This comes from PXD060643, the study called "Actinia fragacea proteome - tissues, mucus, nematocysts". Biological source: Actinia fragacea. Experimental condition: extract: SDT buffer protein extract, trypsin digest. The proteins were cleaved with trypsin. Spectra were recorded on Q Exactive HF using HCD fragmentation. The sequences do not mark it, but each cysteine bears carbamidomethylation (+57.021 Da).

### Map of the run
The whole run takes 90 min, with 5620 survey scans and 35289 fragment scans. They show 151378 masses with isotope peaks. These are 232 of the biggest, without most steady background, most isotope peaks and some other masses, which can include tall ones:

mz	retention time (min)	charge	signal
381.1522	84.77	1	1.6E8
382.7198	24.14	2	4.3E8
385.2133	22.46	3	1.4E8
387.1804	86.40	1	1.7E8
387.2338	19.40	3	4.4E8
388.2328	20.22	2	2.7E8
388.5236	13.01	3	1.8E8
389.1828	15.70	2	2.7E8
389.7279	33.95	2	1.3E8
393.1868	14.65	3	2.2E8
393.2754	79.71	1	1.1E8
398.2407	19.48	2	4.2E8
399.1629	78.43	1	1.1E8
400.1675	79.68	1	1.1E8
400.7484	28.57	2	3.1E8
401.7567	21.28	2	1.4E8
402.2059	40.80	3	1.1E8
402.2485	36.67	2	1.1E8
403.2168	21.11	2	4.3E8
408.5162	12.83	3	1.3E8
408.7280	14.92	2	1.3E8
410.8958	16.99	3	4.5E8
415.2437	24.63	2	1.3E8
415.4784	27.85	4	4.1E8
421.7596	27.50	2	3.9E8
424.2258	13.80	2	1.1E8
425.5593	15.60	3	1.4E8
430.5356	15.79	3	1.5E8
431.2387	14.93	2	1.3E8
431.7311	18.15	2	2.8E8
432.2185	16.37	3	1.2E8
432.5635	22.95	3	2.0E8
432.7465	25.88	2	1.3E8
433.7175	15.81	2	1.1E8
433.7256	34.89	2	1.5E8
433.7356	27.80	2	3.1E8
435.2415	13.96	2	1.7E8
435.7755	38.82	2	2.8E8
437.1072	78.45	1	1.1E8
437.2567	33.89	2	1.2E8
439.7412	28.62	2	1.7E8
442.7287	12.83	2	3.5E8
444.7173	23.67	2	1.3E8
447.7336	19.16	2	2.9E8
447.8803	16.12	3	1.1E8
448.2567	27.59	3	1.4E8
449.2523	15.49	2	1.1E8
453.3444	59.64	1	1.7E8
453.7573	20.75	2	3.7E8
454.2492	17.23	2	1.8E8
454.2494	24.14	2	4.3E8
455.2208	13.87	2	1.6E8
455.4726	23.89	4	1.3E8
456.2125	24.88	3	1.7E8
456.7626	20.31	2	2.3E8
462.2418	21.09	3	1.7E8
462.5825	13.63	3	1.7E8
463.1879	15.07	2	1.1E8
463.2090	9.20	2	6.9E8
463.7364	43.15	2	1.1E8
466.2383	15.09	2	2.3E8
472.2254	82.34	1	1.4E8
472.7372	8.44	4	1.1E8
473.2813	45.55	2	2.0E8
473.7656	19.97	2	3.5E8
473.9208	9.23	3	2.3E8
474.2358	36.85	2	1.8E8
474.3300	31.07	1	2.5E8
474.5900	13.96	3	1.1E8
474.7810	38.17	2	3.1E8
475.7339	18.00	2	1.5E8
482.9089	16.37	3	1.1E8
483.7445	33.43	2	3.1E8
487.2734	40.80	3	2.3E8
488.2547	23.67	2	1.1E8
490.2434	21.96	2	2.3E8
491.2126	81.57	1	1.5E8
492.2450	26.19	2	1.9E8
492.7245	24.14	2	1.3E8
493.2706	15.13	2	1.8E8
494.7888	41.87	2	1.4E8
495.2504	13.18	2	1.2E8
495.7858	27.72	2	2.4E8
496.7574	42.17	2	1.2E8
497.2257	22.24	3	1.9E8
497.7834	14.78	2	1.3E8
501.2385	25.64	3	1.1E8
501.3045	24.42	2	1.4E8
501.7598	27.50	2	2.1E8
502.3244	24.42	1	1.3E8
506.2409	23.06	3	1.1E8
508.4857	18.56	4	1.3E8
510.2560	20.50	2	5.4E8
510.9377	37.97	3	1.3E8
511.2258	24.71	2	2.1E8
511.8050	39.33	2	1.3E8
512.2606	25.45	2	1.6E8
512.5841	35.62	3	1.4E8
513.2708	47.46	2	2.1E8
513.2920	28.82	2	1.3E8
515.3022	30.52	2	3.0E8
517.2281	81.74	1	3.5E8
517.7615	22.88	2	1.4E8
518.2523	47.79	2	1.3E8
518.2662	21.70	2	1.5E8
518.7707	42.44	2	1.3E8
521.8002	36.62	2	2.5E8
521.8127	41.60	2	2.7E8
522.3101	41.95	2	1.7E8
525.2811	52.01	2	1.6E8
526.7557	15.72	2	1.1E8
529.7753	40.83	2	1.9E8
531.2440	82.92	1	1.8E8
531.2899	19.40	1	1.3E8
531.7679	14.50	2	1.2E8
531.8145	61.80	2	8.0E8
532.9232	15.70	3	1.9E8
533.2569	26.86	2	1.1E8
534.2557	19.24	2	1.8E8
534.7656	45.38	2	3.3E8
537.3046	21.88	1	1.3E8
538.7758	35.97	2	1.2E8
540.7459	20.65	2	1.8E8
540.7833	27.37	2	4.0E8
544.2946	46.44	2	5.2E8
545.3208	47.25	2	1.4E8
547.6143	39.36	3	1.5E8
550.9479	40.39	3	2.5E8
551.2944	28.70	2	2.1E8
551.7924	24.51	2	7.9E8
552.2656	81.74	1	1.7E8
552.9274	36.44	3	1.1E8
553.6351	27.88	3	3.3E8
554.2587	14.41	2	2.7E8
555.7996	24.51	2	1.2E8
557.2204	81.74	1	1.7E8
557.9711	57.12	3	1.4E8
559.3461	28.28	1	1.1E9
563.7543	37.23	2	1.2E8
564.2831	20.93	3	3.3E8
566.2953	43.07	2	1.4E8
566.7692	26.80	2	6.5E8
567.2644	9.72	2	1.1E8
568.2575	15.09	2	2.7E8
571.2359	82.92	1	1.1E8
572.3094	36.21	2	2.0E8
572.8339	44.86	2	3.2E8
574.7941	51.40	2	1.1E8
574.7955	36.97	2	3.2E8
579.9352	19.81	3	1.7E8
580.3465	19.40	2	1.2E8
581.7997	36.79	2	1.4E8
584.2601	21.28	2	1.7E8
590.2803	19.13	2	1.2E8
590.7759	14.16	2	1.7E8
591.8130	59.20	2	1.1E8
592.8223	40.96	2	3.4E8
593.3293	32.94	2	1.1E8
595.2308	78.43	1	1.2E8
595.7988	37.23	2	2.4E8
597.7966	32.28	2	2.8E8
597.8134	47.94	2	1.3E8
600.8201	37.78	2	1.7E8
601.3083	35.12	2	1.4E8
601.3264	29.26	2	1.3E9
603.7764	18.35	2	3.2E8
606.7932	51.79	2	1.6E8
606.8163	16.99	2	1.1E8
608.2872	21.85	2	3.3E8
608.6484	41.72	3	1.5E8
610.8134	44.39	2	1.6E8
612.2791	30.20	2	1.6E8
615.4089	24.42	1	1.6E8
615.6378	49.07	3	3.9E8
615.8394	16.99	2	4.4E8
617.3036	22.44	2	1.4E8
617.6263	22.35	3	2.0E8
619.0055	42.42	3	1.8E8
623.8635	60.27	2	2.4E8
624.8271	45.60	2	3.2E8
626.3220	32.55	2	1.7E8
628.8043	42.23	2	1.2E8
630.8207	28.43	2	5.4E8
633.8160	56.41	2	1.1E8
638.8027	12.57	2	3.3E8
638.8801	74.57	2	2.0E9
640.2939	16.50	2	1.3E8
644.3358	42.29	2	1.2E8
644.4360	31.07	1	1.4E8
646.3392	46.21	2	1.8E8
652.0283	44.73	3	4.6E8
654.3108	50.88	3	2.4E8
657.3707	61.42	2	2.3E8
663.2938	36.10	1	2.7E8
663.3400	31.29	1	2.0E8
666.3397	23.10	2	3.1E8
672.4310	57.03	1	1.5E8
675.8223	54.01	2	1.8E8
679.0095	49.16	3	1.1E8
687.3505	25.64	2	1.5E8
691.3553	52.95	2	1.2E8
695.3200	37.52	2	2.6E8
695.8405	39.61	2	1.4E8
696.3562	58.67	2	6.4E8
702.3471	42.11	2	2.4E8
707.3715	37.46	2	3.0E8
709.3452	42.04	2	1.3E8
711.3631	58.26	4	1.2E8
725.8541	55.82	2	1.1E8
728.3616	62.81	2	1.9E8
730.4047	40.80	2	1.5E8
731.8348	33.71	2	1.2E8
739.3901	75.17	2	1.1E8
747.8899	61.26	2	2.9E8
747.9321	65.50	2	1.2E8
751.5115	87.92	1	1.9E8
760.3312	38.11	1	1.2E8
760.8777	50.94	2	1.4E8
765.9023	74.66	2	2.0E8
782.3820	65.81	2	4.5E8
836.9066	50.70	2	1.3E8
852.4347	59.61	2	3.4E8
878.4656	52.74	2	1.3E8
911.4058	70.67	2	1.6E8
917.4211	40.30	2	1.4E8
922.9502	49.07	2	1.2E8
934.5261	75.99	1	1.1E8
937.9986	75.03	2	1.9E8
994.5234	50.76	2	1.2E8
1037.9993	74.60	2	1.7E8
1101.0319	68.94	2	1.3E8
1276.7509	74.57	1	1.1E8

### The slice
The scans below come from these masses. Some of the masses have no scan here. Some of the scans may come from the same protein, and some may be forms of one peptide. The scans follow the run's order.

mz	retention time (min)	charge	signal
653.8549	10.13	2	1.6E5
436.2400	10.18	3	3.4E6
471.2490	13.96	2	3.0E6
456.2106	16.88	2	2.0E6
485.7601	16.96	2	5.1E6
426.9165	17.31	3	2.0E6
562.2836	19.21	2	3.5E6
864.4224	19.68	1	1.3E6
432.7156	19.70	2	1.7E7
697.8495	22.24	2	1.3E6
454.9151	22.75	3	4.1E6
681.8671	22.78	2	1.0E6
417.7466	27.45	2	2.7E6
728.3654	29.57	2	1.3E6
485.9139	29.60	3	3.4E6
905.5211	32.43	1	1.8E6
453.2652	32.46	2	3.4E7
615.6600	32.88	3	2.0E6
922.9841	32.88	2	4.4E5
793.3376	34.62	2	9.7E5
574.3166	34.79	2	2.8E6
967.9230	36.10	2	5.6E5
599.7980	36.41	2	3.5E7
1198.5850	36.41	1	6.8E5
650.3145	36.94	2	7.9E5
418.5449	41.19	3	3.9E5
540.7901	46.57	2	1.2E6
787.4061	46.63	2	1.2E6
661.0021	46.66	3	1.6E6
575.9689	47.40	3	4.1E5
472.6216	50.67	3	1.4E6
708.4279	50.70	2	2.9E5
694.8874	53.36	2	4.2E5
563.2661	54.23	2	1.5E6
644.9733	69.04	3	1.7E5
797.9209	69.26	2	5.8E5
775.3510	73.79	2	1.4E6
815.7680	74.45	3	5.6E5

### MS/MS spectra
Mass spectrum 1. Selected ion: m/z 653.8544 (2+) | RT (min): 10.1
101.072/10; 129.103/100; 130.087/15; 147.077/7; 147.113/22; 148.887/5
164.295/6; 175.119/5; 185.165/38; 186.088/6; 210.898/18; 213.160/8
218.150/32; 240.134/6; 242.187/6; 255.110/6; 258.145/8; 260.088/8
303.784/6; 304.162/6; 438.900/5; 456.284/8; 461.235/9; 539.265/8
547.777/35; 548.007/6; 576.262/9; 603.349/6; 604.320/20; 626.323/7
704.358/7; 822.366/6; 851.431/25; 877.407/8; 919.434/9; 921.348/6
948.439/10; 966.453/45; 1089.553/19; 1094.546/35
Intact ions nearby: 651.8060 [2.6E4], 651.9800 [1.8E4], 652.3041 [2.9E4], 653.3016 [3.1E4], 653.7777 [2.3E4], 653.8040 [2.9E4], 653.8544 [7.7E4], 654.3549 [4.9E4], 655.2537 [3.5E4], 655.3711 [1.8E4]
Call: VLKDFKDQDAK
ID confidence: high, 99%
Interpreted peaks: 101.072 -> imm(Q), 129.103 -> y1-18, 130.087 -> y1-17, 147.113 -> y1, 185.165 -> a2, 213.160 -> b2, 218.150 -> y2, 242.187 -> int LK, 456.284 -> b4, 461.235 -> y4, 539.265 -> y9-17^2+, 547.777 -> y9^2+, 576.262 -> y5, 603.349 -> b5, 604.320 -> y10^2+, 704.358 -> y6, 851.431 -> y7, 948.439 -> y8-18, 966.453 -> y8, 1089.553 -> b9, 1094.546 -> y9

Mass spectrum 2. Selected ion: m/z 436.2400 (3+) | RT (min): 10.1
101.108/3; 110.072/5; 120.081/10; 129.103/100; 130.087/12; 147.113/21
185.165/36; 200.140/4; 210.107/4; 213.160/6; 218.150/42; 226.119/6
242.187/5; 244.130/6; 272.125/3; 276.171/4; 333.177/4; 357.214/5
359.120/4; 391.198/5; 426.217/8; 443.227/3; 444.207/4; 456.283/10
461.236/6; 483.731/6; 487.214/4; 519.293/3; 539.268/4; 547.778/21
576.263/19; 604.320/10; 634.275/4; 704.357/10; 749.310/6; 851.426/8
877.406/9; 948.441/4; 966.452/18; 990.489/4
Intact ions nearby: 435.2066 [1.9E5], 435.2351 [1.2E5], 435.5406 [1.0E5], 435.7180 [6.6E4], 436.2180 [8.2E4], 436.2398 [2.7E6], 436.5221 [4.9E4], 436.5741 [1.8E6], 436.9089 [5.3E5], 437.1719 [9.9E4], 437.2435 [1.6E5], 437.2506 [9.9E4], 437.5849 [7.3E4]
The same neutral mass as scan 1, at another charge and at about the same time. The peaks in common include scan 1's y2, y4, y5, y6, y7, y8, y9^2+ and y10^2+.
Call: VLKDFKDQDAK
ID confidence: high, 99%
Interpreted peaks: 101.108 -> imm(K), 120.081 -> imm(F), 129.103 -> y1-18, 130.087 -> y1-17, 147.113 -> y1, 185.165 -> a2, 200.140 -> y2-18, 213.160 -> b2, 218.150 -> y2, 242.187 -> int LK, 244.130 -> int KD, 276.171 -> int FK, 333.177 -> y3, 357.214 -> int LKD, 359.120 -> int DQD, 391.198 -> int KDF, 426.217 -> y7^2+, 443.227 -> y4-18, 444.207 -> y4-17, 456.283 -> b4, 461.236 -> y4, 483.731 -> y8^2+, 487.214 -> int KDQD, 519.293 -> int KDFK, 539.268 -> y9-17^2+, 547.778 -> y9^2+, 576.263 -> y5, 604.320 -> y10^2+, 704.357 -> y6, 851.426 -> y7, 948.441 -> y8-18, 966.452 -> y8

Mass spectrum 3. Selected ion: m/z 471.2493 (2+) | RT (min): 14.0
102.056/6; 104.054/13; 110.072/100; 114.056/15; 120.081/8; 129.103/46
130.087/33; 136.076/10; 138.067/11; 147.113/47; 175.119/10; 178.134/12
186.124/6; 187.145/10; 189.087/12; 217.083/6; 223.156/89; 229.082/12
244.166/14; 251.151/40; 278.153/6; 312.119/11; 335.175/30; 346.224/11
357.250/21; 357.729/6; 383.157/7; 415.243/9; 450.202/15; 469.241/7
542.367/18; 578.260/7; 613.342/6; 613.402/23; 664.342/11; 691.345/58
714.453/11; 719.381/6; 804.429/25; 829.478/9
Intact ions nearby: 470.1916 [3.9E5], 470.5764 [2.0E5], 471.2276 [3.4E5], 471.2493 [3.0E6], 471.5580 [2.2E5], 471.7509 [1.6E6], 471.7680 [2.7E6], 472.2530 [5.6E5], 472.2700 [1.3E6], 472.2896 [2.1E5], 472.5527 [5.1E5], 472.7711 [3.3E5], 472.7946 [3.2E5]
Call: HILQDGMK
ID confidence: high, 99%
Interpreted peaks: 104.054 -> imm(M), 110.072 -> imm(H), 129.103 -> y1-18, 130.087 -> y1-17, 147.113 -> y1, 223.156 -> a2, 251.151 -> b2, 278.153 -> y2, 335.175 -> y3, 346.224 -> b3-18, 450.202 -> y4, 578.260 -> y5, 664.342 -> b6, 691.345 -> y6, 804.429 -> y7

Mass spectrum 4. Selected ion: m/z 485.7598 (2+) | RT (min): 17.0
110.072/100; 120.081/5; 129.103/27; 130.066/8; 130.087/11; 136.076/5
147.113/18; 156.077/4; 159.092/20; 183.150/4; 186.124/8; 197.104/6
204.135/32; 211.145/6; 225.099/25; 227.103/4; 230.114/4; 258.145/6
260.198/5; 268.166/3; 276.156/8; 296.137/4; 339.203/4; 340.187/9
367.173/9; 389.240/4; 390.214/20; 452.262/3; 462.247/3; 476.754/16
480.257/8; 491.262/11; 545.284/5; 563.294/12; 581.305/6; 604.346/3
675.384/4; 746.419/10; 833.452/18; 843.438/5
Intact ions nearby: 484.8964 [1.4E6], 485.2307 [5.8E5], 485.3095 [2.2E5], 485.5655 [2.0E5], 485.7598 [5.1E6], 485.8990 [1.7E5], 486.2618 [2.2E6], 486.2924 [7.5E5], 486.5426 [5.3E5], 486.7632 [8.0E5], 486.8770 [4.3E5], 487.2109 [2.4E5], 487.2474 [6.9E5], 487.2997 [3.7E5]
Call: HSAALTWGK
ID confidence: high, 99%
Interpreted peaks: 110.072 -> imm(H), 129.103 -> y1-18, 130.087 -> y1-17, 147.113 -> y1, 159.092 -> imm(W), 186.124 -> y2-18, 197.104 -> a2, 204.135 -> y2, 225.099 -> b2, 230.114 -> int SAA, 296.137 -> b3, 367.173 -> b4, 390.214 -> y3, 452.262 -> a5, 462.247 -> b5-18, 476.754 -> p-18^2+, 480.257 -> b5, 491.262 -> y4, 563.294 -> b6-18, 581.305 -> b6, 604.346 -> y5, 675.384 -> y6, 746.419 -> y7, 833.452 -> y8

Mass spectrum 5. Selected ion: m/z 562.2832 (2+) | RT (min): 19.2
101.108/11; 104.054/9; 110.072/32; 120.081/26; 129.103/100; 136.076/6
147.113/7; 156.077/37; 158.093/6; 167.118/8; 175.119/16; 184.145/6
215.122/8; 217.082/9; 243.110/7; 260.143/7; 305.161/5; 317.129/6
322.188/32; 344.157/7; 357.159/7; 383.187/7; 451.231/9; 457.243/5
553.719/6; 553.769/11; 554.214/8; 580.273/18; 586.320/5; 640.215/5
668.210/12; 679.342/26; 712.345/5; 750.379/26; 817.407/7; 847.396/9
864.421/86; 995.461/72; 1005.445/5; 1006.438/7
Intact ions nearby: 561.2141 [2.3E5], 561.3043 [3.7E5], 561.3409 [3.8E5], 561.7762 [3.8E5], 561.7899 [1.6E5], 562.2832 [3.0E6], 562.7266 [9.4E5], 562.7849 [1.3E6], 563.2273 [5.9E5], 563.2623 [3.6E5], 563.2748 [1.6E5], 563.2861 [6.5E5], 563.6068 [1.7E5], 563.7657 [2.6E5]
Call: KMNAVEEFR
ID confidence: high, 99%
Interpreted peaks: 101.108 -> a1, 104.054 -> imm(M), 120.081 -> imm(F), 158.093 -> y1-17, 175.119 -> y1, 260.143 -> b2, 305.161 -> y2-17, 317.129 -> int MNA, 322.188 -> y2, 357.159 -> b3-17, 451.231 -> y3, 553.769 -> p-17^2+, 580.273 -> y4, 679.342 -> y5, 750.379 -> y6, 847.396 -> y7-17, 864.421 -> y7, 995.461 -> y8

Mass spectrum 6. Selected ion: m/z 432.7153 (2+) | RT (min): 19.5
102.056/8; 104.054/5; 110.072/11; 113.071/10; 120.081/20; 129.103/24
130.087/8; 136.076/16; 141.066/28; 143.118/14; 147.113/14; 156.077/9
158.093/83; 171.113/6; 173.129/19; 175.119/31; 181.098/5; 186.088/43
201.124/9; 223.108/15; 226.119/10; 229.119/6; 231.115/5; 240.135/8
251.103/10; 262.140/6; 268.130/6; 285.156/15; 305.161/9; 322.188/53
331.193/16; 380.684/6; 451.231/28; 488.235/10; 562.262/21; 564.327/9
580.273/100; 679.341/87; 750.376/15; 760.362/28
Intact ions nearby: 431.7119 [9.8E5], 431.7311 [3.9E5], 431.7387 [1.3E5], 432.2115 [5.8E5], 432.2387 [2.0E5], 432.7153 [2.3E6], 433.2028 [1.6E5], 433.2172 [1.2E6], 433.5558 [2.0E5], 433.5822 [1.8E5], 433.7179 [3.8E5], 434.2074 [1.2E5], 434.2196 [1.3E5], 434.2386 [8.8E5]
Compared with scan 5, the neutral mass is about 259.14 Da lighter. Recurring here: that scan's y1, y2, y3, y4, y5 and y6.
Call: NAVEEFR
ID confidence: high, 99%
Interpreted peaks: 102.056 -> imm(E), 120.081 -> imm(F), 143.118 -> int AV-28, 158.093 -> a2, 171.113 -> int AV, 175.119 -> y1, 186.088 -> b2, 201.124 -> int VE-28, 229.119 -> int VE, 268.130 -> b3-17, 285.156 -> b3, 305.161 -> y2-17, 322.188 -> y2, 451.231 -> y3, 562.262 -> y4-18, 580.273 -> y4, 679.341 -> y5, 750.376 -> y6

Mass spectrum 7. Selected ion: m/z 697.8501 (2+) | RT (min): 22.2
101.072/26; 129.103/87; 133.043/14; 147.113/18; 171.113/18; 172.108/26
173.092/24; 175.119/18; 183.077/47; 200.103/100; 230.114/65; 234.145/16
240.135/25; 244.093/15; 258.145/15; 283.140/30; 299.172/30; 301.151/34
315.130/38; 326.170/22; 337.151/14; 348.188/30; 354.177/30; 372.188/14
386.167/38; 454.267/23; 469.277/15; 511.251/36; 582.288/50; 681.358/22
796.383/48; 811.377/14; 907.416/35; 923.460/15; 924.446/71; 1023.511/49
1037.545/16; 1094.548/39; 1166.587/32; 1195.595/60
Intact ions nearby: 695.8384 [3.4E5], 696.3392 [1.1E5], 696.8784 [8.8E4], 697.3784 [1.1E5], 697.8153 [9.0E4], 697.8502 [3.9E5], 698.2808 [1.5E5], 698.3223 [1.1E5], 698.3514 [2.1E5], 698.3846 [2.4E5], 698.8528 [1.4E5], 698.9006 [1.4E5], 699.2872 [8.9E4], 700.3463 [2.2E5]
Call: AQTAVQDVAYNSK
ID confidence: high, 99%
Interpreted peaks: 101.072 -> imm(Q), 129.103 -> y1-18, 147.113 -> y1, 171.113 -> int AV, 172.108 -> a2, 173.092 -> int TA, 183.077 -> b2-17, 200.103 -> b2, 230.114 -> int QT, 234.145 -> y2, 244.093 -> int QD, 283.140 -> b3-18, 299.172 -> int AVQ, 301.151 -> b3, 348.188 -> y3, 354.177 -> b4-18, 372.188 -> b4, 511.251 -> y4, 582.288 -> y5, 681.358 -> y6, 796.383 -> y7, 907.416 -> y8-17, 924.446 -> y8, 1023.511 -> y9, 1094.548 -> y10, 1195.595 -> y11

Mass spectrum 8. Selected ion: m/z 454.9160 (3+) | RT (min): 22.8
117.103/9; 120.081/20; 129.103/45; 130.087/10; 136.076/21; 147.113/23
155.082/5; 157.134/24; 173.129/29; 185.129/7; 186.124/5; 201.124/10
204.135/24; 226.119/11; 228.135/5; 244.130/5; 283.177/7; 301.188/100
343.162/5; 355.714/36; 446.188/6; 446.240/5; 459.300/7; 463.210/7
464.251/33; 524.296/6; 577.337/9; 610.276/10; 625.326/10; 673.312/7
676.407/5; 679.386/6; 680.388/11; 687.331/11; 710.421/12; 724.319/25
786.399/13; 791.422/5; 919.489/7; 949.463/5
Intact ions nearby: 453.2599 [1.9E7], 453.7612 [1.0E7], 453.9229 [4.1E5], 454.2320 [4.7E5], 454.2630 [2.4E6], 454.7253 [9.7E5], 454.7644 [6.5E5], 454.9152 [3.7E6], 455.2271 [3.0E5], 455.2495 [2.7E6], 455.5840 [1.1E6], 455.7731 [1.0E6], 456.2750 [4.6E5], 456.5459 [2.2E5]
Call: LSDKDQVIYPGK
ID confidence: high, 99%
Interpreted peaks: 129.103 -> y1-18, 130.087 -> y1-17, 136.076 -> imm(Y), 147.113 -> y1, 155.082 -> int PG, 173.129 -> a2, 186.124 -> y2-18, 201.124 -> b2, 204.135 -> y2, 228.135 -> int QV, 244.130 -> int DK, 283.177 -> y3-18, 301.188 -> y3, 343.162 -> int DQV, 446.188 -> int SDKD, 446.240 -> y4-18, 464.251 -> y4, 524.296 -> y9^2+, 577.337 -> y5, 625.326 -> y11^2+, 676.407 -> y6, 687.331 -> b6, 786.399 -> b7, 919.489 -> y8

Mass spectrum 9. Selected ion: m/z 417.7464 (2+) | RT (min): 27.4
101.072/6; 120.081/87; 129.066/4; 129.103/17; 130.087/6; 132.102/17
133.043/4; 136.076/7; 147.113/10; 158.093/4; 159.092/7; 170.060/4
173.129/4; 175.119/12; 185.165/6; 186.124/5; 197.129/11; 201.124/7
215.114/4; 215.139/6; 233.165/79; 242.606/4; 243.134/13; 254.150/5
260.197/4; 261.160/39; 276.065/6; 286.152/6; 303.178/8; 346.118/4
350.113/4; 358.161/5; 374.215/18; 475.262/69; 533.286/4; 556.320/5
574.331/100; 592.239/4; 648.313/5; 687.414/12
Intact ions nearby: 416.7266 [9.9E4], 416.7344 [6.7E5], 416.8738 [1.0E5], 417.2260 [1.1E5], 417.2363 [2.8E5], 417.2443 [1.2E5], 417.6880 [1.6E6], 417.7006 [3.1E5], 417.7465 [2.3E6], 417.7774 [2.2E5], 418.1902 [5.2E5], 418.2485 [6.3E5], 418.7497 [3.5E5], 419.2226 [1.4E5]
Call: FLVTAAGR
ID confidence: high, 99%
Interpreted peaks: 101.072 -> int AG-28, 120.081 -> imm(F), 129.066 -> int AG, 158.093 -> y1-17, 173.129 -> int VT-28, 175.119 -> y1, 201.124 -> int VT, 215.114 -> y2-17, 233.165 -> a2, 261.160 -> b2, 286.152 -> y3-17, 303.178 -> y3, 374.215 -> y4, 475.262 -> y5, 556.320 -> y6-18, 574.331 -> y6, 687.414 -> y7

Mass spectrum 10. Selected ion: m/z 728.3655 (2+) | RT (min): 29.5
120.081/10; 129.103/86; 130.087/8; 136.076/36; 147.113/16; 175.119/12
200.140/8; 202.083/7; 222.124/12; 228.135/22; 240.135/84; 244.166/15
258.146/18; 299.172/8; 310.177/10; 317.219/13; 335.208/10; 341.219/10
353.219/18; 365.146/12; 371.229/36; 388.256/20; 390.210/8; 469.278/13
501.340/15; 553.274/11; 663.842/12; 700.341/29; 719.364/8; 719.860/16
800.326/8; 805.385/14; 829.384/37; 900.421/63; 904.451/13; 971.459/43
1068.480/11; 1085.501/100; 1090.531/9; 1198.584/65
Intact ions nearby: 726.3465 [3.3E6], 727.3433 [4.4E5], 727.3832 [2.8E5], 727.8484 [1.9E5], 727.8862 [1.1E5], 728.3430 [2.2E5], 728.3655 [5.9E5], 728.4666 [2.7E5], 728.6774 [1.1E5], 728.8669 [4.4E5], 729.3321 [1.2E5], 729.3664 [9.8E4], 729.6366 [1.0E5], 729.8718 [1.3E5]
Call: EKINAAEFYTNR
ID confidence: high, 99%
Interpreted peaks: 120.081 -> imm(F), 136.076 -> imm(Y), 175.119 -> y1, 200.140 -> int IN-28, 228.135 -> int IN, 240.135 -> b2-18, 258.146 -> b2, 299.172 -> int INA, 353.219 -> b3-18, 371.229 -> b3, 390.210 -> y3, 553.274 -> y4, 663.842 -> y11^2+, 700.341 -> y5, 719.364 -> p-18^2+, 829.384 -> y6, 900.421 -> y7, 971.459 -> y8, 1068.480 -> y9-17, 1085.501 -> y9, 1198.584 -> y10

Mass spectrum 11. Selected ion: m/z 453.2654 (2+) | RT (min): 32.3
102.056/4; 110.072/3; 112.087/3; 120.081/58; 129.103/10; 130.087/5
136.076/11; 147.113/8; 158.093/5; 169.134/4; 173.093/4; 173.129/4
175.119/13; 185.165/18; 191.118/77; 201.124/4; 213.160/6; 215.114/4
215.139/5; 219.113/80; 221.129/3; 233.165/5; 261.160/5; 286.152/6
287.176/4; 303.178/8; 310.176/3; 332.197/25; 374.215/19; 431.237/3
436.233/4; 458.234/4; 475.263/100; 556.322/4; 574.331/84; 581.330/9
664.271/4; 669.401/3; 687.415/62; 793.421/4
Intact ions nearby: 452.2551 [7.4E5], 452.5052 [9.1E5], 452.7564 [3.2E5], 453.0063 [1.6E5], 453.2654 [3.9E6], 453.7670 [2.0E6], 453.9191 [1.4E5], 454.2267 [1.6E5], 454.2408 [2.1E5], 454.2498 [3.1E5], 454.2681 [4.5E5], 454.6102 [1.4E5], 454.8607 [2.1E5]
Against scan 9, the neutral mass is about 71.04 Da heavier. The peaks in common include that scan's y1, y3, y4, y5, y6 and y7. Shifted by that mass: scan 9's b2 to 332.197 (b3 here).
Call: AFLVTAAGR
ID confidence: high, 99%
Interpreted peaks: 112.087 -> imm(R-17), 120.081 -> imm(F), 158.093 -> y1-17, 173.093 -> int TA, 173.129 -> int VT-28, 175.119 -> y1, 185.165 -> int LV-28, 191.118 -> a2, 201.124 -> int VT, 213.160 -> int LV, 215.114 -> y2-17, 219.113 -> b2, 233.165 -> int FL-28, 261.160 -> int FL, 286.152 -> y3-17, 303.178 -> y3, 332.197 -> b3, 374.215 -> y4, 458.234 -> y5-17, 475.263 -> y5, 556.322 -> y6-18, 574.331 -> y6, 669.401 -> y7-18, 687.415 -> y7

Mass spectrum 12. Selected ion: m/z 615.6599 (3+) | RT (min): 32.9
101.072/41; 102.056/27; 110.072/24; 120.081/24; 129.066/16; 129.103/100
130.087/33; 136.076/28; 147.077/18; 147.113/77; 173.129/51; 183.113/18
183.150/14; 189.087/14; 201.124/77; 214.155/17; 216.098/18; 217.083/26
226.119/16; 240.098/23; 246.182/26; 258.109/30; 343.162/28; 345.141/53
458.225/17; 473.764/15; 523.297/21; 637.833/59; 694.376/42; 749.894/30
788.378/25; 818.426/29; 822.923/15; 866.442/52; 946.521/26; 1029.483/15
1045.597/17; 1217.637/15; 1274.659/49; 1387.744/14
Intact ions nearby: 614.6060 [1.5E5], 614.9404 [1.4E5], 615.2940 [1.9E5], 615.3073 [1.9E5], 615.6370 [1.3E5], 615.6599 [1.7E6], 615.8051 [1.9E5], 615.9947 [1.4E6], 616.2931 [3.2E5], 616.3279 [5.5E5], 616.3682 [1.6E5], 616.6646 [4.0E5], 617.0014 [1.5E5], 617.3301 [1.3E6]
Call: ISEQIGGDVKEQSDLVK
ID confidence: high, 99%
Interpreted peaks: 101.072 -> imm(Q), 102.056 -> imm(E), 129.103 -> y1-18, 130.087 -> y1-17, 147.113 -> y1, 173.129 -> a2, 183.113 -> b2-18, 189.087 -> int SE-28, 201.124 -> b2, 216.098 -> int QS, 217.083 -> int SE, 240.098 -> int EQ-18, 246.182 -> y2, 258.109 -> int EQ, 343.162 -> int IGGD, 345.141 -> int SEQ, 458.225 -> b4, 473.764 -> y8^2+, 523.297 -> y9^2+, 637.833 -> y12^2+, 694.376 -> y13^2+, 749.894 -> y14-17^2+, 818.426 -> y7, 822.923 -> y15^2+, 866.442 -> y16^2+, 946.521 -> y8, 1045.597 -> y9, 1217.637 -> y11, 1274.659 -> y12, 1387.744 -> y13

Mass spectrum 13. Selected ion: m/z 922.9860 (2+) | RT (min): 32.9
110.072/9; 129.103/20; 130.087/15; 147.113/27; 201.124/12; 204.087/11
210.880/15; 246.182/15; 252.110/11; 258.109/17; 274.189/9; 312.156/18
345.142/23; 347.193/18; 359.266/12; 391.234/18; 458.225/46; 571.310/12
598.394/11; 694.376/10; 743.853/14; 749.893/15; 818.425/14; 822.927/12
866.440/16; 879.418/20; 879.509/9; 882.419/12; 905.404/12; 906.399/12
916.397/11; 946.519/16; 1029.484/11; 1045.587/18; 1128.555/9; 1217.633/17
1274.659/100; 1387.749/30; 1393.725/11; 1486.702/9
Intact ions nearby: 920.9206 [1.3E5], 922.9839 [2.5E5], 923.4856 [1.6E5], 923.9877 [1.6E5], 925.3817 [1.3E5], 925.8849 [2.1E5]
The same neutral mass as scan 12, in a different charge state and at about the same time. Recurring here: scan 12's y8, y9, y11, y12, y13, y13^2+, y15^2+ and y16^2+.
Call: ISEQIGGDVKEQSDLVK
ID confidence: high, 99%
Interpreted peaks: 129.103 -> y1-18, 130.087 -> y1-17, 147.113 -> y1, 201.124 -> b2, 246.182 -> y2, 258.109 -> int EQ, 312.156 -> b3-18, 345.142 -> int SEQ, 359.266 -> y3, 458.225 -> b4, 571.310 -> b5, 694.376 -> y13^2+, 743.853 -> b14^2+, 749.893 -> y14-17^2+, 818.425 -> y7, 822.927 -> y15^2+, 866.440 -> y16^2+, 882.419 -> b9-17, 946.519 -> y8, 1045.587 -> y9, 1217.633 -> y11, 1274.659 -> y12, 1387.749 -> y13, 1486.702 -> b14

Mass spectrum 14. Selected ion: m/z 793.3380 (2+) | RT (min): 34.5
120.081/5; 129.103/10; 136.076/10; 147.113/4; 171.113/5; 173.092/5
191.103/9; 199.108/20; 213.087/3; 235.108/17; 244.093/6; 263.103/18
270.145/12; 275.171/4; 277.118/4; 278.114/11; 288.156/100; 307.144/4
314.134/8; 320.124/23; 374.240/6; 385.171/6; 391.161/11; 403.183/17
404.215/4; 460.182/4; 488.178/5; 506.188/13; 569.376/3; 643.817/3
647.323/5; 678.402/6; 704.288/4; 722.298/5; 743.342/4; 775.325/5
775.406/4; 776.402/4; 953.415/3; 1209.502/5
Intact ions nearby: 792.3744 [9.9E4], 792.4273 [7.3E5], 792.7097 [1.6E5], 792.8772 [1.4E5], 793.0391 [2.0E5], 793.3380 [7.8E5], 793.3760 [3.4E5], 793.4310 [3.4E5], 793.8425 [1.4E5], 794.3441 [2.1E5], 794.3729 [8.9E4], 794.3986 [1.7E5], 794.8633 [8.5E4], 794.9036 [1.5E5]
Call: YNVGTNDWDTESGK
ID confidence: low, 60%
Interpreted peaks: 129.103 -> y1-18, 136.076 -> imm(Y), 147.113 -> y1, 278.114 -> b2, 403.183 -> y4-17, 1209.502 -> y11

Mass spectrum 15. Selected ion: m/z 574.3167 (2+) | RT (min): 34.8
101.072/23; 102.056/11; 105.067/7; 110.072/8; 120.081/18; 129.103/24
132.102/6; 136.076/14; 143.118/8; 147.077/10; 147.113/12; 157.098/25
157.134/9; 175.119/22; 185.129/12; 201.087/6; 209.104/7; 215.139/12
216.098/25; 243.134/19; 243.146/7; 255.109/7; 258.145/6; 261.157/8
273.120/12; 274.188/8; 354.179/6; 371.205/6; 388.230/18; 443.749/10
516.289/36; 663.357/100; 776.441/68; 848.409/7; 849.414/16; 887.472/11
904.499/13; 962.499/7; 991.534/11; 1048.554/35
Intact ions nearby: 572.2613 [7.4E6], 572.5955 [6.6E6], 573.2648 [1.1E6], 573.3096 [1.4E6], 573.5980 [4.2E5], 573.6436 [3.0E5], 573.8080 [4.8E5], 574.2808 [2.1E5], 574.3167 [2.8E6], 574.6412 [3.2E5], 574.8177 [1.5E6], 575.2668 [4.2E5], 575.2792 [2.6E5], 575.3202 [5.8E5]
Call: none found

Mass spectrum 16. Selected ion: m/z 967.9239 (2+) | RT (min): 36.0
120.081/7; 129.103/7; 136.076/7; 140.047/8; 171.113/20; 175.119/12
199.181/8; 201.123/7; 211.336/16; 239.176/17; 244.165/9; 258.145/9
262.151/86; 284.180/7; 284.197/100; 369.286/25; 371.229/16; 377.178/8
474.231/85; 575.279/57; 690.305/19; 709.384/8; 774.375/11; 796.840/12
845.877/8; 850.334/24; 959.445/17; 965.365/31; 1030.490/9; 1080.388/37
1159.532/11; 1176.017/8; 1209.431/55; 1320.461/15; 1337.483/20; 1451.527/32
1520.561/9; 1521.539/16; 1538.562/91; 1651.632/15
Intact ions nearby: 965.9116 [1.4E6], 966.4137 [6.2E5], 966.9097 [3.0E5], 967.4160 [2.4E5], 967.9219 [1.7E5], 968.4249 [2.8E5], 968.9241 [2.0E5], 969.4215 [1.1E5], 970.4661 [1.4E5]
Call: IGIISNQEN(deam)DCDTPDSR
ID confidence: high, 99%
Interpreted peaks: 171.113 -> b2, 175.119 -> y1, 201.123 -> int IS, 262.151 -> y2, 284.197 -> b3, 371.229 -> int GIIS, 377.178 -> y3, 474.231 -> y4, 575.279 -> y5, 690.305 -> y6, 709.384 -> b7-17, 850.334 -> y7, 965.365 -> y8, 1080.388 -> y9, 1209.431 -> y10, 1320.461 -> y11-17, 1337.483 -> y11, 1451.527 -> y12, 1520.561 -> y13-18, 1521.539 -> y13-17, 1538.562 -> y13, 1651.632 -> y14

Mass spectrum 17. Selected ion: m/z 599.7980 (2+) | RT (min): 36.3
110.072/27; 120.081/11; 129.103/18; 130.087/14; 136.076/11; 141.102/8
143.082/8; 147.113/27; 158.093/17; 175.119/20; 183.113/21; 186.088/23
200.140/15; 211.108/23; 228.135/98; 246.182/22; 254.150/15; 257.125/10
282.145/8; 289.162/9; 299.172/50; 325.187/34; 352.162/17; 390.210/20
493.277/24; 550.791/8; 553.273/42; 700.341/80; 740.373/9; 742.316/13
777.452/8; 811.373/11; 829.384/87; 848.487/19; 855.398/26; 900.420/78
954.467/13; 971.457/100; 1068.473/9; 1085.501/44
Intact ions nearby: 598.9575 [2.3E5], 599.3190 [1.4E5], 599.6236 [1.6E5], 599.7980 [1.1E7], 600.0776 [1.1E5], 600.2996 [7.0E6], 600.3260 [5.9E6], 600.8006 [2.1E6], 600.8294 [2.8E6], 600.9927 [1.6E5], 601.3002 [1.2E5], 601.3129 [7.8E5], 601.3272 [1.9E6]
Compared with scan 10, the neutral mass is about 257.13 Da lighter. Recurring here: scan 10's y1, y3, y4, y5, y6, y7, y8 and y9.
Call: INAAEFYTNR
ID confidence: high, 99%
Interpreted peaks: 120.081 -> imm(F), 136.076 -> imm(Y), 143.082 -> int AA, 158.093 -> y1-17, 175.119 -> y1, 186.088 -> int NA, 200.140 -> a2, 211.108 -> b2-17, 228.135 -> b2, 257.125 -> int NAA, 282.145 -> b3-17, 289.162 -> y2, 299.172 -> b3, 390.210 -> y3, 553.273 -> y4, 700.341 -> y5, 811.373 -> y6-18, 829.384 -> y6, 900.420 -> y7, 971.457 -> y8, 1068.473 -> y9-17, 1085.501 -> y9

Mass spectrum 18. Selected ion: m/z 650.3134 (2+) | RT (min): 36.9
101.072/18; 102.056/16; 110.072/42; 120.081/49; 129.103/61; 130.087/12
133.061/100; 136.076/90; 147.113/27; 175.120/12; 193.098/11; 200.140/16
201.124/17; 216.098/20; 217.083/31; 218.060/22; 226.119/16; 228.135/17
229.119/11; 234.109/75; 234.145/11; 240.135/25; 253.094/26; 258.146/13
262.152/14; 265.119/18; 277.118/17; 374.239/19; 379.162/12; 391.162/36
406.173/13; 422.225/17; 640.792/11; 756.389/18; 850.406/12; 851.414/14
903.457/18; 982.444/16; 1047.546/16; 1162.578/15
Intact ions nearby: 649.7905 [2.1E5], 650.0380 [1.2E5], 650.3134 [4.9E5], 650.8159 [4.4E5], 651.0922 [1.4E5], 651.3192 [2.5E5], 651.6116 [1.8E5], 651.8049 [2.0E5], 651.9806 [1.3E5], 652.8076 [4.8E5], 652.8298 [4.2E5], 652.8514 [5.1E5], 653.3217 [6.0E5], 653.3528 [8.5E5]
Call: EKINAAEFYTN
ID confidence: high, 99%
Interpreted peaks: 102.056 -> a1, 120.081 -> imm(F), 133.061 -> y1, 136.076 -> imm(Y), 200.140 -> int IN-28, 216.098 -> y2-18, 217.083 -> y2-17, 228.135 -> int IN, 234.109 -> y2, 240.135 -> b2-18, 258.146 -> b2, 265.119 -> int YT, 277.118 -> int EF, 379.162 -> y3-18, 756.389 -> b7, 903.457 -> b8

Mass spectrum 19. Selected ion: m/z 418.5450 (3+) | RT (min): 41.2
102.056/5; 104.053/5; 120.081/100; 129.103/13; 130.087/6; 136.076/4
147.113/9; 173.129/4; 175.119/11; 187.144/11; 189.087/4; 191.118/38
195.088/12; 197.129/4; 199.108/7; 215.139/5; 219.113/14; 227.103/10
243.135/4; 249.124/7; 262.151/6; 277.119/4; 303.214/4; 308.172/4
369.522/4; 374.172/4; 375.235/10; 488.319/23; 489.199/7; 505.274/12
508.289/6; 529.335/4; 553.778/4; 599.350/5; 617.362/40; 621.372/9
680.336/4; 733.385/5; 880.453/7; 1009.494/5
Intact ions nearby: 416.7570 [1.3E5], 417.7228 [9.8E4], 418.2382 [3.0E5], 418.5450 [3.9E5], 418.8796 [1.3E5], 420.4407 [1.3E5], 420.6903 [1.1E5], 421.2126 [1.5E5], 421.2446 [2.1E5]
Call: FPEFDLSDRK
ID confidence: high, 99%
Interpreted peaks: 102.056 -> imm(E), 120.081 -> imm(F), 129.103 -> y1-18, 130.087 -> y1-17, 147.113 -> y1, 303.214 -> y2, 369.522 -> y9^3+, 374.172 -> b3, 489.199 -> int PEFD, 505.274 -> y4, 553.778 -> y9^2+, 733.385 -> y6, 880.453 -> y7, 1009.494 -> y8

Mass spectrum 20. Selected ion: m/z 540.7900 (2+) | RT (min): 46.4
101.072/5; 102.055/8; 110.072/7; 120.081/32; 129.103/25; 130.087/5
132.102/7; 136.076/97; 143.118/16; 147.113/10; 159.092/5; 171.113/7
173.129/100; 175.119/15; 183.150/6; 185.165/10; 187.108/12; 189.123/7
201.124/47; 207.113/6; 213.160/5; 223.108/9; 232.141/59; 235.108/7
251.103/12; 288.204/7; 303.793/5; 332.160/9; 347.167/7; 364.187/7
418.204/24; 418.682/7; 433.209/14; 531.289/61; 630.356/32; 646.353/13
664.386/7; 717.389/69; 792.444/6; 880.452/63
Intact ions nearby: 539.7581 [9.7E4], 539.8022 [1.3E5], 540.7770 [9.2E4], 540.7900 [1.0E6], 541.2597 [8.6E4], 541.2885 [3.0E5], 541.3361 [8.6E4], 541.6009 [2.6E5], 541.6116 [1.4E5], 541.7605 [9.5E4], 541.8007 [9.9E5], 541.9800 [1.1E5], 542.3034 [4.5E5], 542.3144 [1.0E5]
Call: SLYSVIADGR
ID confidence: high, 99%
Interpreted peaks: 136.076 -> imm(Y), 173.129 -> a2, 175.119 -> y1, 185.165 -> int VI-28, 187.108 -> int SV, 201.124 -> b2, 213.160 -> int VI, 223.108 -> int YS-28, 232.141 -> y2, 251.103 -> int YS, 347.167 -> y3, 364.187 -> b3, 418.204 -> y4, 433.209 -> b4-18, 531.289 -> y5, 630.356 -> y6, 717.389 -> y7, 880.452 -> y8

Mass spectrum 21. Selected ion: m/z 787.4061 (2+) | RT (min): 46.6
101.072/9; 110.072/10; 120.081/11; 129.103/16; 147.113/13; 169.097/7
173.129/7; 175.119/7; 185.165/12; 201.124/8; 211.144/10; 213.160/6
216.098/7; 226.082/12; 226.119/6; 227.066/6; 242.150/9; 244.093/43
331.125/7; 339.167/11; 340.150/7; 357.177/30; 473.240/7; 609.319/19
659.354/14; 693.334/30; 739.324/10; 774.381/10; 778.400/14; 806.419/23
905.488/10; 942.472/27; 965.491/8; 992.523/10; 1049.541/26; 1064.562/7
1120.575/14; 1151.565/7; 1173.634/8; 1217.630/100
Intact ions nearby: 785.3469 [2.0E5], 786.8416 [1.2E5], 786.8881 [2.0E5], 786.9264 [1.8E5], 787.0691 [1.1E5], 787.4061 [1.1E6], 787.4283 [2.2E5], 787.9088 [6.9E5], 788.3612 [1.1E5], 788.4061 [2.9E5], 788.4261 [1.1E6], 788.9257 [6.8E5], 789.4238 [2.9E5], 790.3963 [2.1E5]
Call: QDLPAGSVIGTCSLR
ID confidence: high, 99%
Interpreted peaks: 101.072 -> a1, 169.097 -> int PA, 173.129 -> int SL-28, 175.119 -> y1, 185.165 -> int VI-28, 201.124 -> int SL, 211.144 -> int LP, 213.160 -> int VI, 216.098 -> a2, 226.082 -> b2-18, 226.119 -> int PAG, 227.066 -> b2-17, 244.093 -> b2, 339.167 -> b3-18, 340.150 -> b3-17, 357.177 -> b3, 609.319 -> y12^2+, 693.334 -> y6, 778.400 -> p-18^2+, 806.419 -> y7, 905.488 -> y8, 992.523 -> y9, 1049.541 -> y10, 1120.575 -> y11, 1217.630 -> y12

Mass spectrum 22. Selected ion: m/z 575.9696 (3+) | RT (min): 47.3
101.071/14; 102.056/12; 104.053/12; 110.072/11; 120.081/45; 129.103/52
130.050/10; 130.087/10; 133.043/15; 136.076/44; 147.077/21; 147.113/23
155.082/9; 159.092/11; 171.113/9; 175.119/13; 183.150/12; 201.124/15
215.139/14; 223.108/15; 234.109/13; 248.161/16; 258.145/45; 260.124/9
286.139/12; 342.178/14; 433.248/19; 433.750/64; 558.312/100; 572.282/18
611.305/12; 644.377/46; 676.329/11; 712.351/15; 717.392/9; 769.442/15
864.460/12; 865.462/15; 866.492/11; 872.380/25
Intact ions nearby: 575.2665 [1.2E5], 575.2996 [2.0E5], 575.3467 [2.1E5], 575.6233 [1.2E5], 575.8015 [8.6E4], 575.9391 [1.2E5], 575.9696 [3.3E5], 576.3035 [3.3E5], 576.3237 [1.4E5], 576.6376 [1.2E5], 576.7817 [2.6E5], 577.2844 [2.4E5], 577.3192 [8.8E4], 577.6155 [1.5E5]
Call: KLFTPGPLCTSFETK
ID confidence: fairly high, 90%
Interpreted peaks: 102.056 -> imm(E), 120.081 -> imm(F), 129.103 -> y1-18, 130.087 -> y1-17, 133.043 -> imm(C(cam)), 147.113 -> y1, 248.161 -> y2, 611.305 -> y5, 644.377 -> b6, 712.351 -> y6, 872.380 -> y7

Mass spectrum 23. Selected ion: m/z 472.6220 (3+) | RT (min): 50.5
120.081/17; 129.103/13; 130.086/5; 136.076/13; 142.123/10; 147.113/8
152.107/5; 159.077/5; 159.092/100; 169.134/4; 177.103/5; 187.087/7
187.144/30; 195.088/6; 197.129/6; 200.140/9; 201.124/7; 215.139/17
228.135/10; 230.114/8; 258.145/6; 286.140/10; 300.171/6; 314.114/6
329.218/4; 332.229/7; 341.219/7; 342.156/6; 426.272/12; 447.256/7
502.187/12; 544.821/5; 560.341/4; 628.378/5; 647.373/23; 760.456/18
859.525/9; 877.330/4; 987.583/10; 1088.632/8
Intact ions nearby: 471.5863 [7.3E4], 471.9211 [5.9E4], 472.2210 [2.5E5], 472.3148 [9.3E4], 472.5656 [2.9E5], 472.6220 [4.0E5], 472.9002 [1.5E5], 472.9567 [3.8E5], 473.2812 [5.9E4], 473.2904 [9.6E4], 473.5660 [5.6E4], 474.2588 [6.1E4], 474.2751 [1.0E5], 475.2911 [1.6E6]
Call: LTLTGAVLSLDGKK
ID confidence: high, 99%
Interpreted peaks: 129.103 -> y1-18, 130.086 -> y1-17, 147.113 -> y1, 187.144 -> a2, 197.129 -> b2-18, 215.139 -> b2, 228.135 -> int GAV, 230.114 -> int TGA, 286.140 -> int LDG, 332.229 -> y3, 341.219 -> int GAVL, 447.256 -> y4, 544.821 -> y11^2+, 560.341 -> y5, 647.373 -> y6, 760.456 -> y7, 859.525 -> y8, 987.583 -> y10, 1088.632 -> y11

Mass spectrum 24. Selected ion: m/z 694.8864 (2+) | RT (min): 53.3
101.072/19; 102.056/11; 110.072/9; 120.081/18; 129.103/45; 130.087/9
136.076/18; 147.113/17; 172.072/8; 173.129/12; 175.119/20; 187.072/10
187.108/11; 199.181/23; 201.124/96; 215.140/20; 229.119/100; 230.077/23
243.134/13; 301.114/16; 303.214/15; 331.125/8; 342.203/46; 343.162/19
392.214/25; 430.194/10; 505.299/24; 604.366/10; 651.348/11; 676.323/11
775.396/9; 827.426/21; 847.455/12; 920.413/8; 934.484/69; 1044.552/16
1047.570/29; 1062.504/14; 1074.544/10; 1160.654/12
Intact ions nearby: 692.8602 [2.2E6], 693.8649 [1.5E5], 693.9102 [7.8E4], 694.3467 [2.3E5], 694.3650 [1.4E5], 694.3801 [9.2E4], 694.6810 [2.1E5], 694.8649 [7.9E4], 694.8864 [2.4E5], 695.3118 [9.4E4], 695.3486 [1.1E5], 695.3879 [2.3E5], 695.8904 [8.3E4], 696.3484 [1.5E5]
Call: DILISNEVIGTSK
ID confidence: high, 99%
Interpreted peaks: 102.056 -> imm(E), 129.103 -> y1-18, 130.087 -> y1-17, 147.113 -> y1, 201.124 -> a2, 229.119 -> b2, 331.125 -> int SNE, 342.203 -> b3, 343.162 -> int NEV, 392.214 -> y4, 430.194 -> int SNEV, 505.299 -> y5, 604.366 -> y6, 847.455 -> y8, 934.484 -> y9, 1047.570 -> y10, 1160.654 -> y11

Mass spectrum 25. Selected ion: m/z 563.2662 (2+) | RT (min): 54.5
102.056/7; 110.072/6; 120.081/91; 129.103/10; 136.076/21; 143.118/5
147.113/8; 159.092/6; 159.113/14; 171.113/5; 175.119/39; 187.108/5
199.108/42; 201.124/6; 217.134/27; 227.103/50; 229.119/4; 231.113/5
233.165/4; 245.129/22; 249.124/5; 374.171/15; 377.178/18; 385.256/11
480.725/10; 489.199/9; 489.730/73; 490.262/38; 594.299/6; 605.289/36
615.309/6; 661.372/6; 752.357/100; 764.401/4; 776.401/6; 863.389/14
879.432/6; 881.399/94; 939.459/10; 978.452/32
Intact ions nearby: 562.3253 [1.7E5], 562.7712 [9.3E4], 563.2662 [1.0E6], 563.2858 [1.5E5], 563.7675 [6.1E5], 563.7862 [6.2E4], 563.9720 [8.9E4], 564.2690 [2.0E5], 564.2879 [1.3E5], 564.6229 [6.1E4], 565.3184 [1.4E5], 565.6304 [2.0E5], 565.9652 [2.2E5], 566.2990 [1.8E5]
Relative to scan 19, this peptide measures about 128.10 Da lighter. The peaks in common include that scan's b3. Shifted by that mass: that scan's y2 to 175.119 (y1 here), y4 to 377.178 (y3 here), y6 to 605.289 (y5 here), y7 to 752.357 (y6 here), y8 to 881.399 (y7 here).
Call: FPEFDLSDR
ID confidence: high, 99%
Interpreted peaks: 102.056 -> imm(E), 120.081 -> imm(F), 175.119 -> y1, 199.108 -> int PE-28, 201.124 -> int LS, 217.134 -> a2, 227.103 -> int PE, 229.119 -> int DL, 245.129 -> b2, 374.171 -> b3, 377.178 -> y3, 480.725 -> y8-18^2+, 489.199 -> int PEFD, 489.730 -> y8^2+, 490.262 -> y4, 605.289 -> y5, 752.357 -> y6, 863.389 -> y7-18, 881.399 -> y7, 978.452 -> y8

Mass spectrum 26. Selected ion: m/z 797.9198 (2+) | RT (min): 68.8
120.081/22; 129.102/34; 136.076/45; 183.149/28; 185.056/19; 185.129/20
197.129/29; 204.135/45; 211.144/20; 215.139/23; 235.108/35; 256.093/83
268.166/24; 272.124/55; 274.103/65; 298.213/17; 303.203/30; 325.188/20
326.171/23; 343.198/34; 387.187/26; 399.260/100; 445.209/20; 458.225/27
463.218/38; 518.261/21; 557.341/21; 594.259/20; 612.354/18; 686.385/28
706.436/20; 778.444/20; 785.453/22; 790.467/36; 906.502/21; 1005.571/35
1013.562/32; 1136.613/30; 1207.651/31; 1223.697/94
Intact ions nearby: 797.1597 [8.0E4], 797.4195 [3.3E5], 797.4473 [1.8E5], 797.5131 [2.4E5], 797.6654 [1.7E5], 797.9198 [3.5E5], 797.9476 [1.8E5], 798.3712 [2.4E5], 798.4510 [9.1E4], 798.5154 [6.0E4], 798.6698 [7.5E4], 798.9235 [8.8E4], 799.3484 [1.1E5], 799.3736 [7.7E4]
Call: DSALAMVQTNFIVGK picked at isotope +1
ID confidence: high, 99%
Interpreted peaks: 120.081 -> imm(F), 129.102 -> y1-18, 185.056 -> b2-18, 185.129 -> int AL, 204.135 -> y2, 256.093 -> b3-18, 274.103 -> b3, 303.203 -> y3, 343.198 -> int SALA, 387.187 -> b4, 399.260 -> y4-17, 458.225 -> b5, 778.444 -> y7, 906.502 -> y8, 1005.571 -> y9, 1136.613 -> y10, 1207.651 -> y11

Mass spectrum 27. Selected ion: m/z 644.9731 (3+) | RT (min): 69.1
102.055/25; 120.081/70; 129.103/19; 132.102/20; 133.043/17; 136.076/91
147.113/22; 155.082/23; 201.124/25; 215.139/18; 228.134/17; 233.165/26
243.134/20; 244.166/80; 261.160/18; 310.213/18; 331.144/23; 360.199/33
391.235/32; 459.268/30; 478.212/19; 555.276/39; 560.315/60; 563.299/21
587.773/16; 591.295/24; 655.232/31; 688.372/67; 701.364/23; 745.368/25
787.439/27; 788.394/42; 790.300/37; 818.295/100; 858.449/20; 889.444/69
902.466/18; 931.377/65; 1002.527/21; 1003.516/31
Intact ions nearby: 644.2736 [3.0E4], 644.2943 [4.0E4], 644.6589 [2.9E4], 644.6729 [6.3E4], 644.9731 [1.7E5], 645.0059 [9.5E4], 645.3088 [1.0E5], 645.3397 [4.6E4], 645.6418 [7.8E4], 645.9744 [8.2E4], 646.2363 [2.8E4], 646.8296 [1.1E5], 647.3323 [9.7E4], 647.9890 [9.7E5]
Call: DDTHEGYIITSFYFPK
ID confidence: high, 99%
Interpreted peaks: 102.055 -> imm(E), 120.081 -> imm(F), 129.103 -> y1-18, 136.076 -> imm(Y), 147.113 -> y1, 215.139 -> int IT, 244.166 -> y2, 391.235 -> y3, 655.232 -> b6, 701.364 -> y5, 788.394 -> y6, 790.300 -> a7, 818.295 -> b7, 889.444 -> y7, 931.377 -> b8, 1002.527 -> y8

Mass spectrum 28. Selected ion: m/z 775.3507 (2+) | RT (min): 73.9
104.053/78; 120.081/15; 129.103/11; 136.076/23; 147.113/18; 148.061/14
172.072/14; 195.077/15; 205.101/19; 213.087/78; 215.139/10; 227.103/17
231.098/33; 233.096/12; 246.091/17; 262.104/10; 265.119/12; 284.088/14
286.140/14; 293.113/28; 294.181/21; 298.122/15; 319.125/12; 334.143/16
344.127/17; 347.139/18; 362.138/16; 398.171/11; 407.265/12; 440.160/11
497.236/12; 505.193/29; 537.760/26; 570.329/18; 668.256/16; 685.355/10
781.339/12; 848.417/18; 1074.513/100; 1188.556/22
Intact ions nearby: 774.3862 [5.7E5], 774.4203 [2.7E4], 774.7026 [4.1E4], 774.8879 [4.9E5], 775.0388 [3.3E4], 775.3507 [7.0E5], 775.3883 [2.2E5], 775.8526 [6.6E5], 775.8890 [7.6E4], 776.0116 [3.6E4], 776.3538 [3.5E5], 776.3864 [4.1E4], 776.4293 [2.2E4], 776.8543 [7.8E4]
Call: (ac)-STMNPEYDYLFK
ID confidence: high, 99%
Interpreted peaks: 104.053 -> imm(M), 120.081 -> imm(F), 129.103 -> y1-18, 136.076 -> imm(Y), 147.113 -> y1, 205.101 -> int TM-28, 213.087 -> b2-18, 227.103 -> int PE, 231.098 -> b2, 233.096 -> int TM, 246.091 -> int MN, 265.119 -> int EY-28, 293.113 -> int EY, 294.181 -> y2, 334.143 -> a3, 344.127 -> b3-18, 347.139 -> int TMN, 362.138 -> b3, 407.265 -> y3, 505.193 -> int PEYD, 537.760 -> y8^2+, 570.329 -> y4, 668.256 -> int PEYDY, 685.355 -> y5, 781.339 -> int PEYDYL, 848.417 -> y6, 1074.513 -> y8, 1188.556 -> y9

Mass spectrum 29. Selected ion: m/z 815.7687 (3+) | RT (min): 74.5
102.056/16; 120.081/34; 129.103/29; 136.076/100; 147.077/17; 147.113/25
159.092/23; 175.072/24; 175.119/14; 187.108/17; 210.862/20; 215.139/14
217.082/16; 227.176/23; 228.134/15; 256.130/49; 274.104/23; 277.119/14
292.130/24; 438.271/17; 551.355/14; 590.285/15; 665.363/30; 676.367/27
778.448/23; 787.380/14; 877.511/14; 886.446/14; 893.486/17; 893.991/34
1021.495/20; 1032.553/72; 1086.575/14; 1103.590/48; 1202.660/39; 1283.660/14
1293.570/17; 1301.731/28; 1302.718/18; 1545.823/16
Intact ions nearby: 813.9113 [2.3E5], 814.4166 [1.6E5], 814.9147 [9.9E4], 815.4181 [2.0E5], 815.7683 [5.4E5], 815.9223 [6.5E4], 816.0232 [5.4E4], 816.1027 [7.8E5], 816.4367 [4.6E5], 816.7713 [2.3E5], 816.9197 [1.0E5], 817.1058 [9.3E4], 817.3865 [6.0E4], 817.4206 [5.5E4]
Call: SSVSEGIGALGWVVAPMKPDAFVK
ID confidence: fairly high, 90%
Interpreted peaks: 102.056 -> imm(E), 120.081 -> imm(F), 129.103 -> y1-18, 147.077 -> a2, 147.113 -> y1, 159.092 -> imm(W), 175.072 -> b2, 187.108 -> int SV, 217.082 -> int SE, 228.134 -> int GIG, 256.130 -> b3-18, 274.104 -> int SEG, 676.367 -> y6, 893.486 -> y17^2+, 893.991 -> y17^2+ isotope, 1032.553 -> y9, 1086.575 -> y21^2+, 1103.590 -> y10, 1202.660 -> y11, 1301.731 -> y12

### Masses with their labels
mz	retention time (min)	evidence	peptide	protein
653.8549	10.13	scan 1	VLKDFKDQDAK	Adenylyl cyclase-associated protein 1-like isoform X1 (A0A6P8HUW0)
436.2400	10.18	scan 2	VLKDFKDQDAK	Adenylyl cyclase-associated protein 1-like isoform X1 (A0A6P8HUW0)
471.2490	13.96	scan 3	HILQDGMK	Alanine--glyoxylate aminotransferase (A0A6P8IH56)
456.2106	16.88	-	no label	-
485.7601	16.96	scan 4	HSAALTWGK	Adenylyl cyclase-associated protein 1-like isoform X1 (A0A6P8HUW0)
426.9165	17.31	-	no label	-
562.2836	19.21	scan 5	KMNAVEEFR	Adenylyl cyclase-associated protein 1-like isoform X1 (A0A6P8HUW0)
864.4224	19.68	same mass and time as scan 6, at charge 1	NAVEEFR	Adenylyl cyclase-associated protein 1-like isoform X1 (A0A6P8HUW0)
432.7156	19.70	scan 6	NAVEEFR	Adenylyl cyclase-associated protein 1-like isoform X1 (A0A6P8HUW0)
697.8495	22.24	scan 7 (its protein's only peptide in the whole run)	AQTAVQDVAYNSK	Biogenesis of lysosome-related organelles complex 1 subunit 3 (A0A6P8I359) (rests on one peptide)
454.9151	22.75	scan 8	LSDKDQVIYPGK	Alanine--glyoxylate aminotransferase (A0A6P8IH56)
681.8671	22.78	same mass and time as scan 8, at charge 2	LSDKDQVIYPGK	Alanine--glyoxylate aminotransferase (A0A6P8IH56)
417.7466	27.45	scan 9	FLVTAAGR	Adenylyl cyclase-associated protein 1-like isoform X1 (A0A6P8HUW0)
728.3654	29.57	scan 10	EKINAAEFYTNR	Adenylyl cyclase-associated protein 1-like isoform X1 (A0A6P8HUW0)
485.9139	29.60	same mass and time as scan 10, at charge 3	EKINAAEFYTNR	Adenylyl cyclase-associated protein 1-like isoform X1 (A0A6P8HUW0)
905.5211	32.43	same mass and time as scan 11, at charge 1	AFLVTAAGR	Adenylyl cyclase-associated protein 1-like isoform X1 (A0A6P8HUW0)
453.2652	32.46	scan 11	AFLVTAAGR	Adenylyl cyclase-associated protein 1-like isoform X1 (A0A6P8HUW0)
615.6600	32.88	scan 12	ISEQIGGDVKEQSDLVK	Adenylyl cyclase-associated protein 1-like isoform X1 (A0A6P8HUW0)
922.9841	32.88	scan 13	ISEQIGGDVKEQSDLVK	Adenylyl cyclase-associated protein 1-like isoform X1 (A0A6P8HUW0)
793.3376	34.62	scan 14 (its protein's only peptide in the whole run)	YNVGTNDWDTESGK (uncertain)	Phosphatidylinositol 4,5-bisphosphate 5-phosphatase A-like (A0A6P8IYP9), if the peptide is right (rests on one peptide)
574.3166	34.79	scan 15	no label	-
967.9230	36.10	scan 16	IGIISNQEN(deam)DCDTPDSR	Uncharacterized protein LOC116287120 isoform X1 (A0A6P8HAU2)
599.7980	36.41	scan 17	INAAEFYTNR	Adenylyl cyclase-associated protein 1-like isoform X1 (A0A6P8HUW0)
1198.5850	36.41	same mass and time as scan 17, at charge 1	INAAEFYTNR	Adenylyl cyclase-associated protein 1-like isoform X1 (A0A6P8HUW0)
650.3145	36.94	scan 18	EKINAAEFYTN	Adenylyl cyclase-associated protein 1-like isoform X1 (A0A6P8HUW0)
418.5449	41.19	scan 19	FPEFDLSDRK	Protein DEK-like (A0A6P8IRP1)
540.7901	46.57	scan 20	SLYSVIADGR	Uncharacterized protein LOC116287120 isoform X1 (A0A6P8HAU2)
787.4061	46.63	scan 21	QDLPAGSVIGTCSLR	hydroxymethylbilane synthase (A0A6P8HTS0)
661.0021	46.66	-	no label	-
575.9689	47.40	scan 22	KLFTPGPLCTSFETK	Alanine--glyoxylate aminotransferase (A0A6P8IH56)
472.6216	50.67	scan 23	LTLTGAVLSLDGKK	hydroxymethylbilane synthase (A0A6P8HTS0)
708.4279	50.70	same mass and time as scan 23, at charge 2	LTLTGAVLSLDGKK	hydroxymethylbilane synthase (A0A6P8HTS0)
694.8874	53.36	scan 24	DILISNEVIGTSK	Uncharacterized protein LOC116290248 (A0A6P8HKI2)
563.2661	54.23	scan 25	FPEFDLSDR	Protein DEK-like (A0A6P8IRP1)
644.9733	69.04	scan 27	DDTHEGYIITSFYFPK	Alanine--glyoxylate aminotransferase (A0A6P8IH56)
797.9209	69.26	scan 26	DSALAMVQTNFIVGK picked at isotope +1	hydroxymethylbilane synthase (A0A6P8HTS0)
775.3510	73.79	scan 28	(ac)-STMNPEYDYLFK	Ras-related protein Rab-1A (A0A6P8ILU8)
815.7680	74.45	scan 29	SSVSEGIGALGWVVAPMKPDAFVK	Adenylyl cyclase-associated protein 1-like isoform X1 (A0A6P8HUW0)

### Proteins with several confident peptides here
- Scans 1, 2, 4, 5, 6, 9, 10, 11, 12, 13, 17, 18 and 29: 11 peptides of Adenylyl cyclase-associated protein 1-like isoform X1 (LOC116295482, A0A6P8HUW0, Actinia tenebrosa). These scans cover residues 23-39, 47-55, 73-81, 94-140 and 163-171 of its 171 residues.
- Scans 3, 8, 22 and 27: 4 peptides of Alanine--glyoxylate aminotransferase (LOC116301113, A0A6P8IH56, Actinia tenebrosa). These scans cover residues 53-67, 325-332, 341-356 and 369-380 of its 422 residues.
- Scans 16 and 20: 2 peptides of Uncharacterized protein LOC116287120 isoform X1 (LOC116287120, A0A6P8HAU2, Actinia tenebrosa). These scans cover residues 206-215 and 256-272 of its 314 residues.
- Scans 19 and 25: 2 peptides of Protein DEK-like (LOC116304115, A0A6P8IRP1, Actinia tenebrosa). These scans cover residues 121-130 of its 142 residues.
- Scans 21, 23 and 26: 3 peptides of hydroxymethylbilane synthase (LOC116295972, A0A6P8HTS0, Actinia tenebrosa). These scans cover residues 17-31, 126-140 and 267-280 of its 354 residues.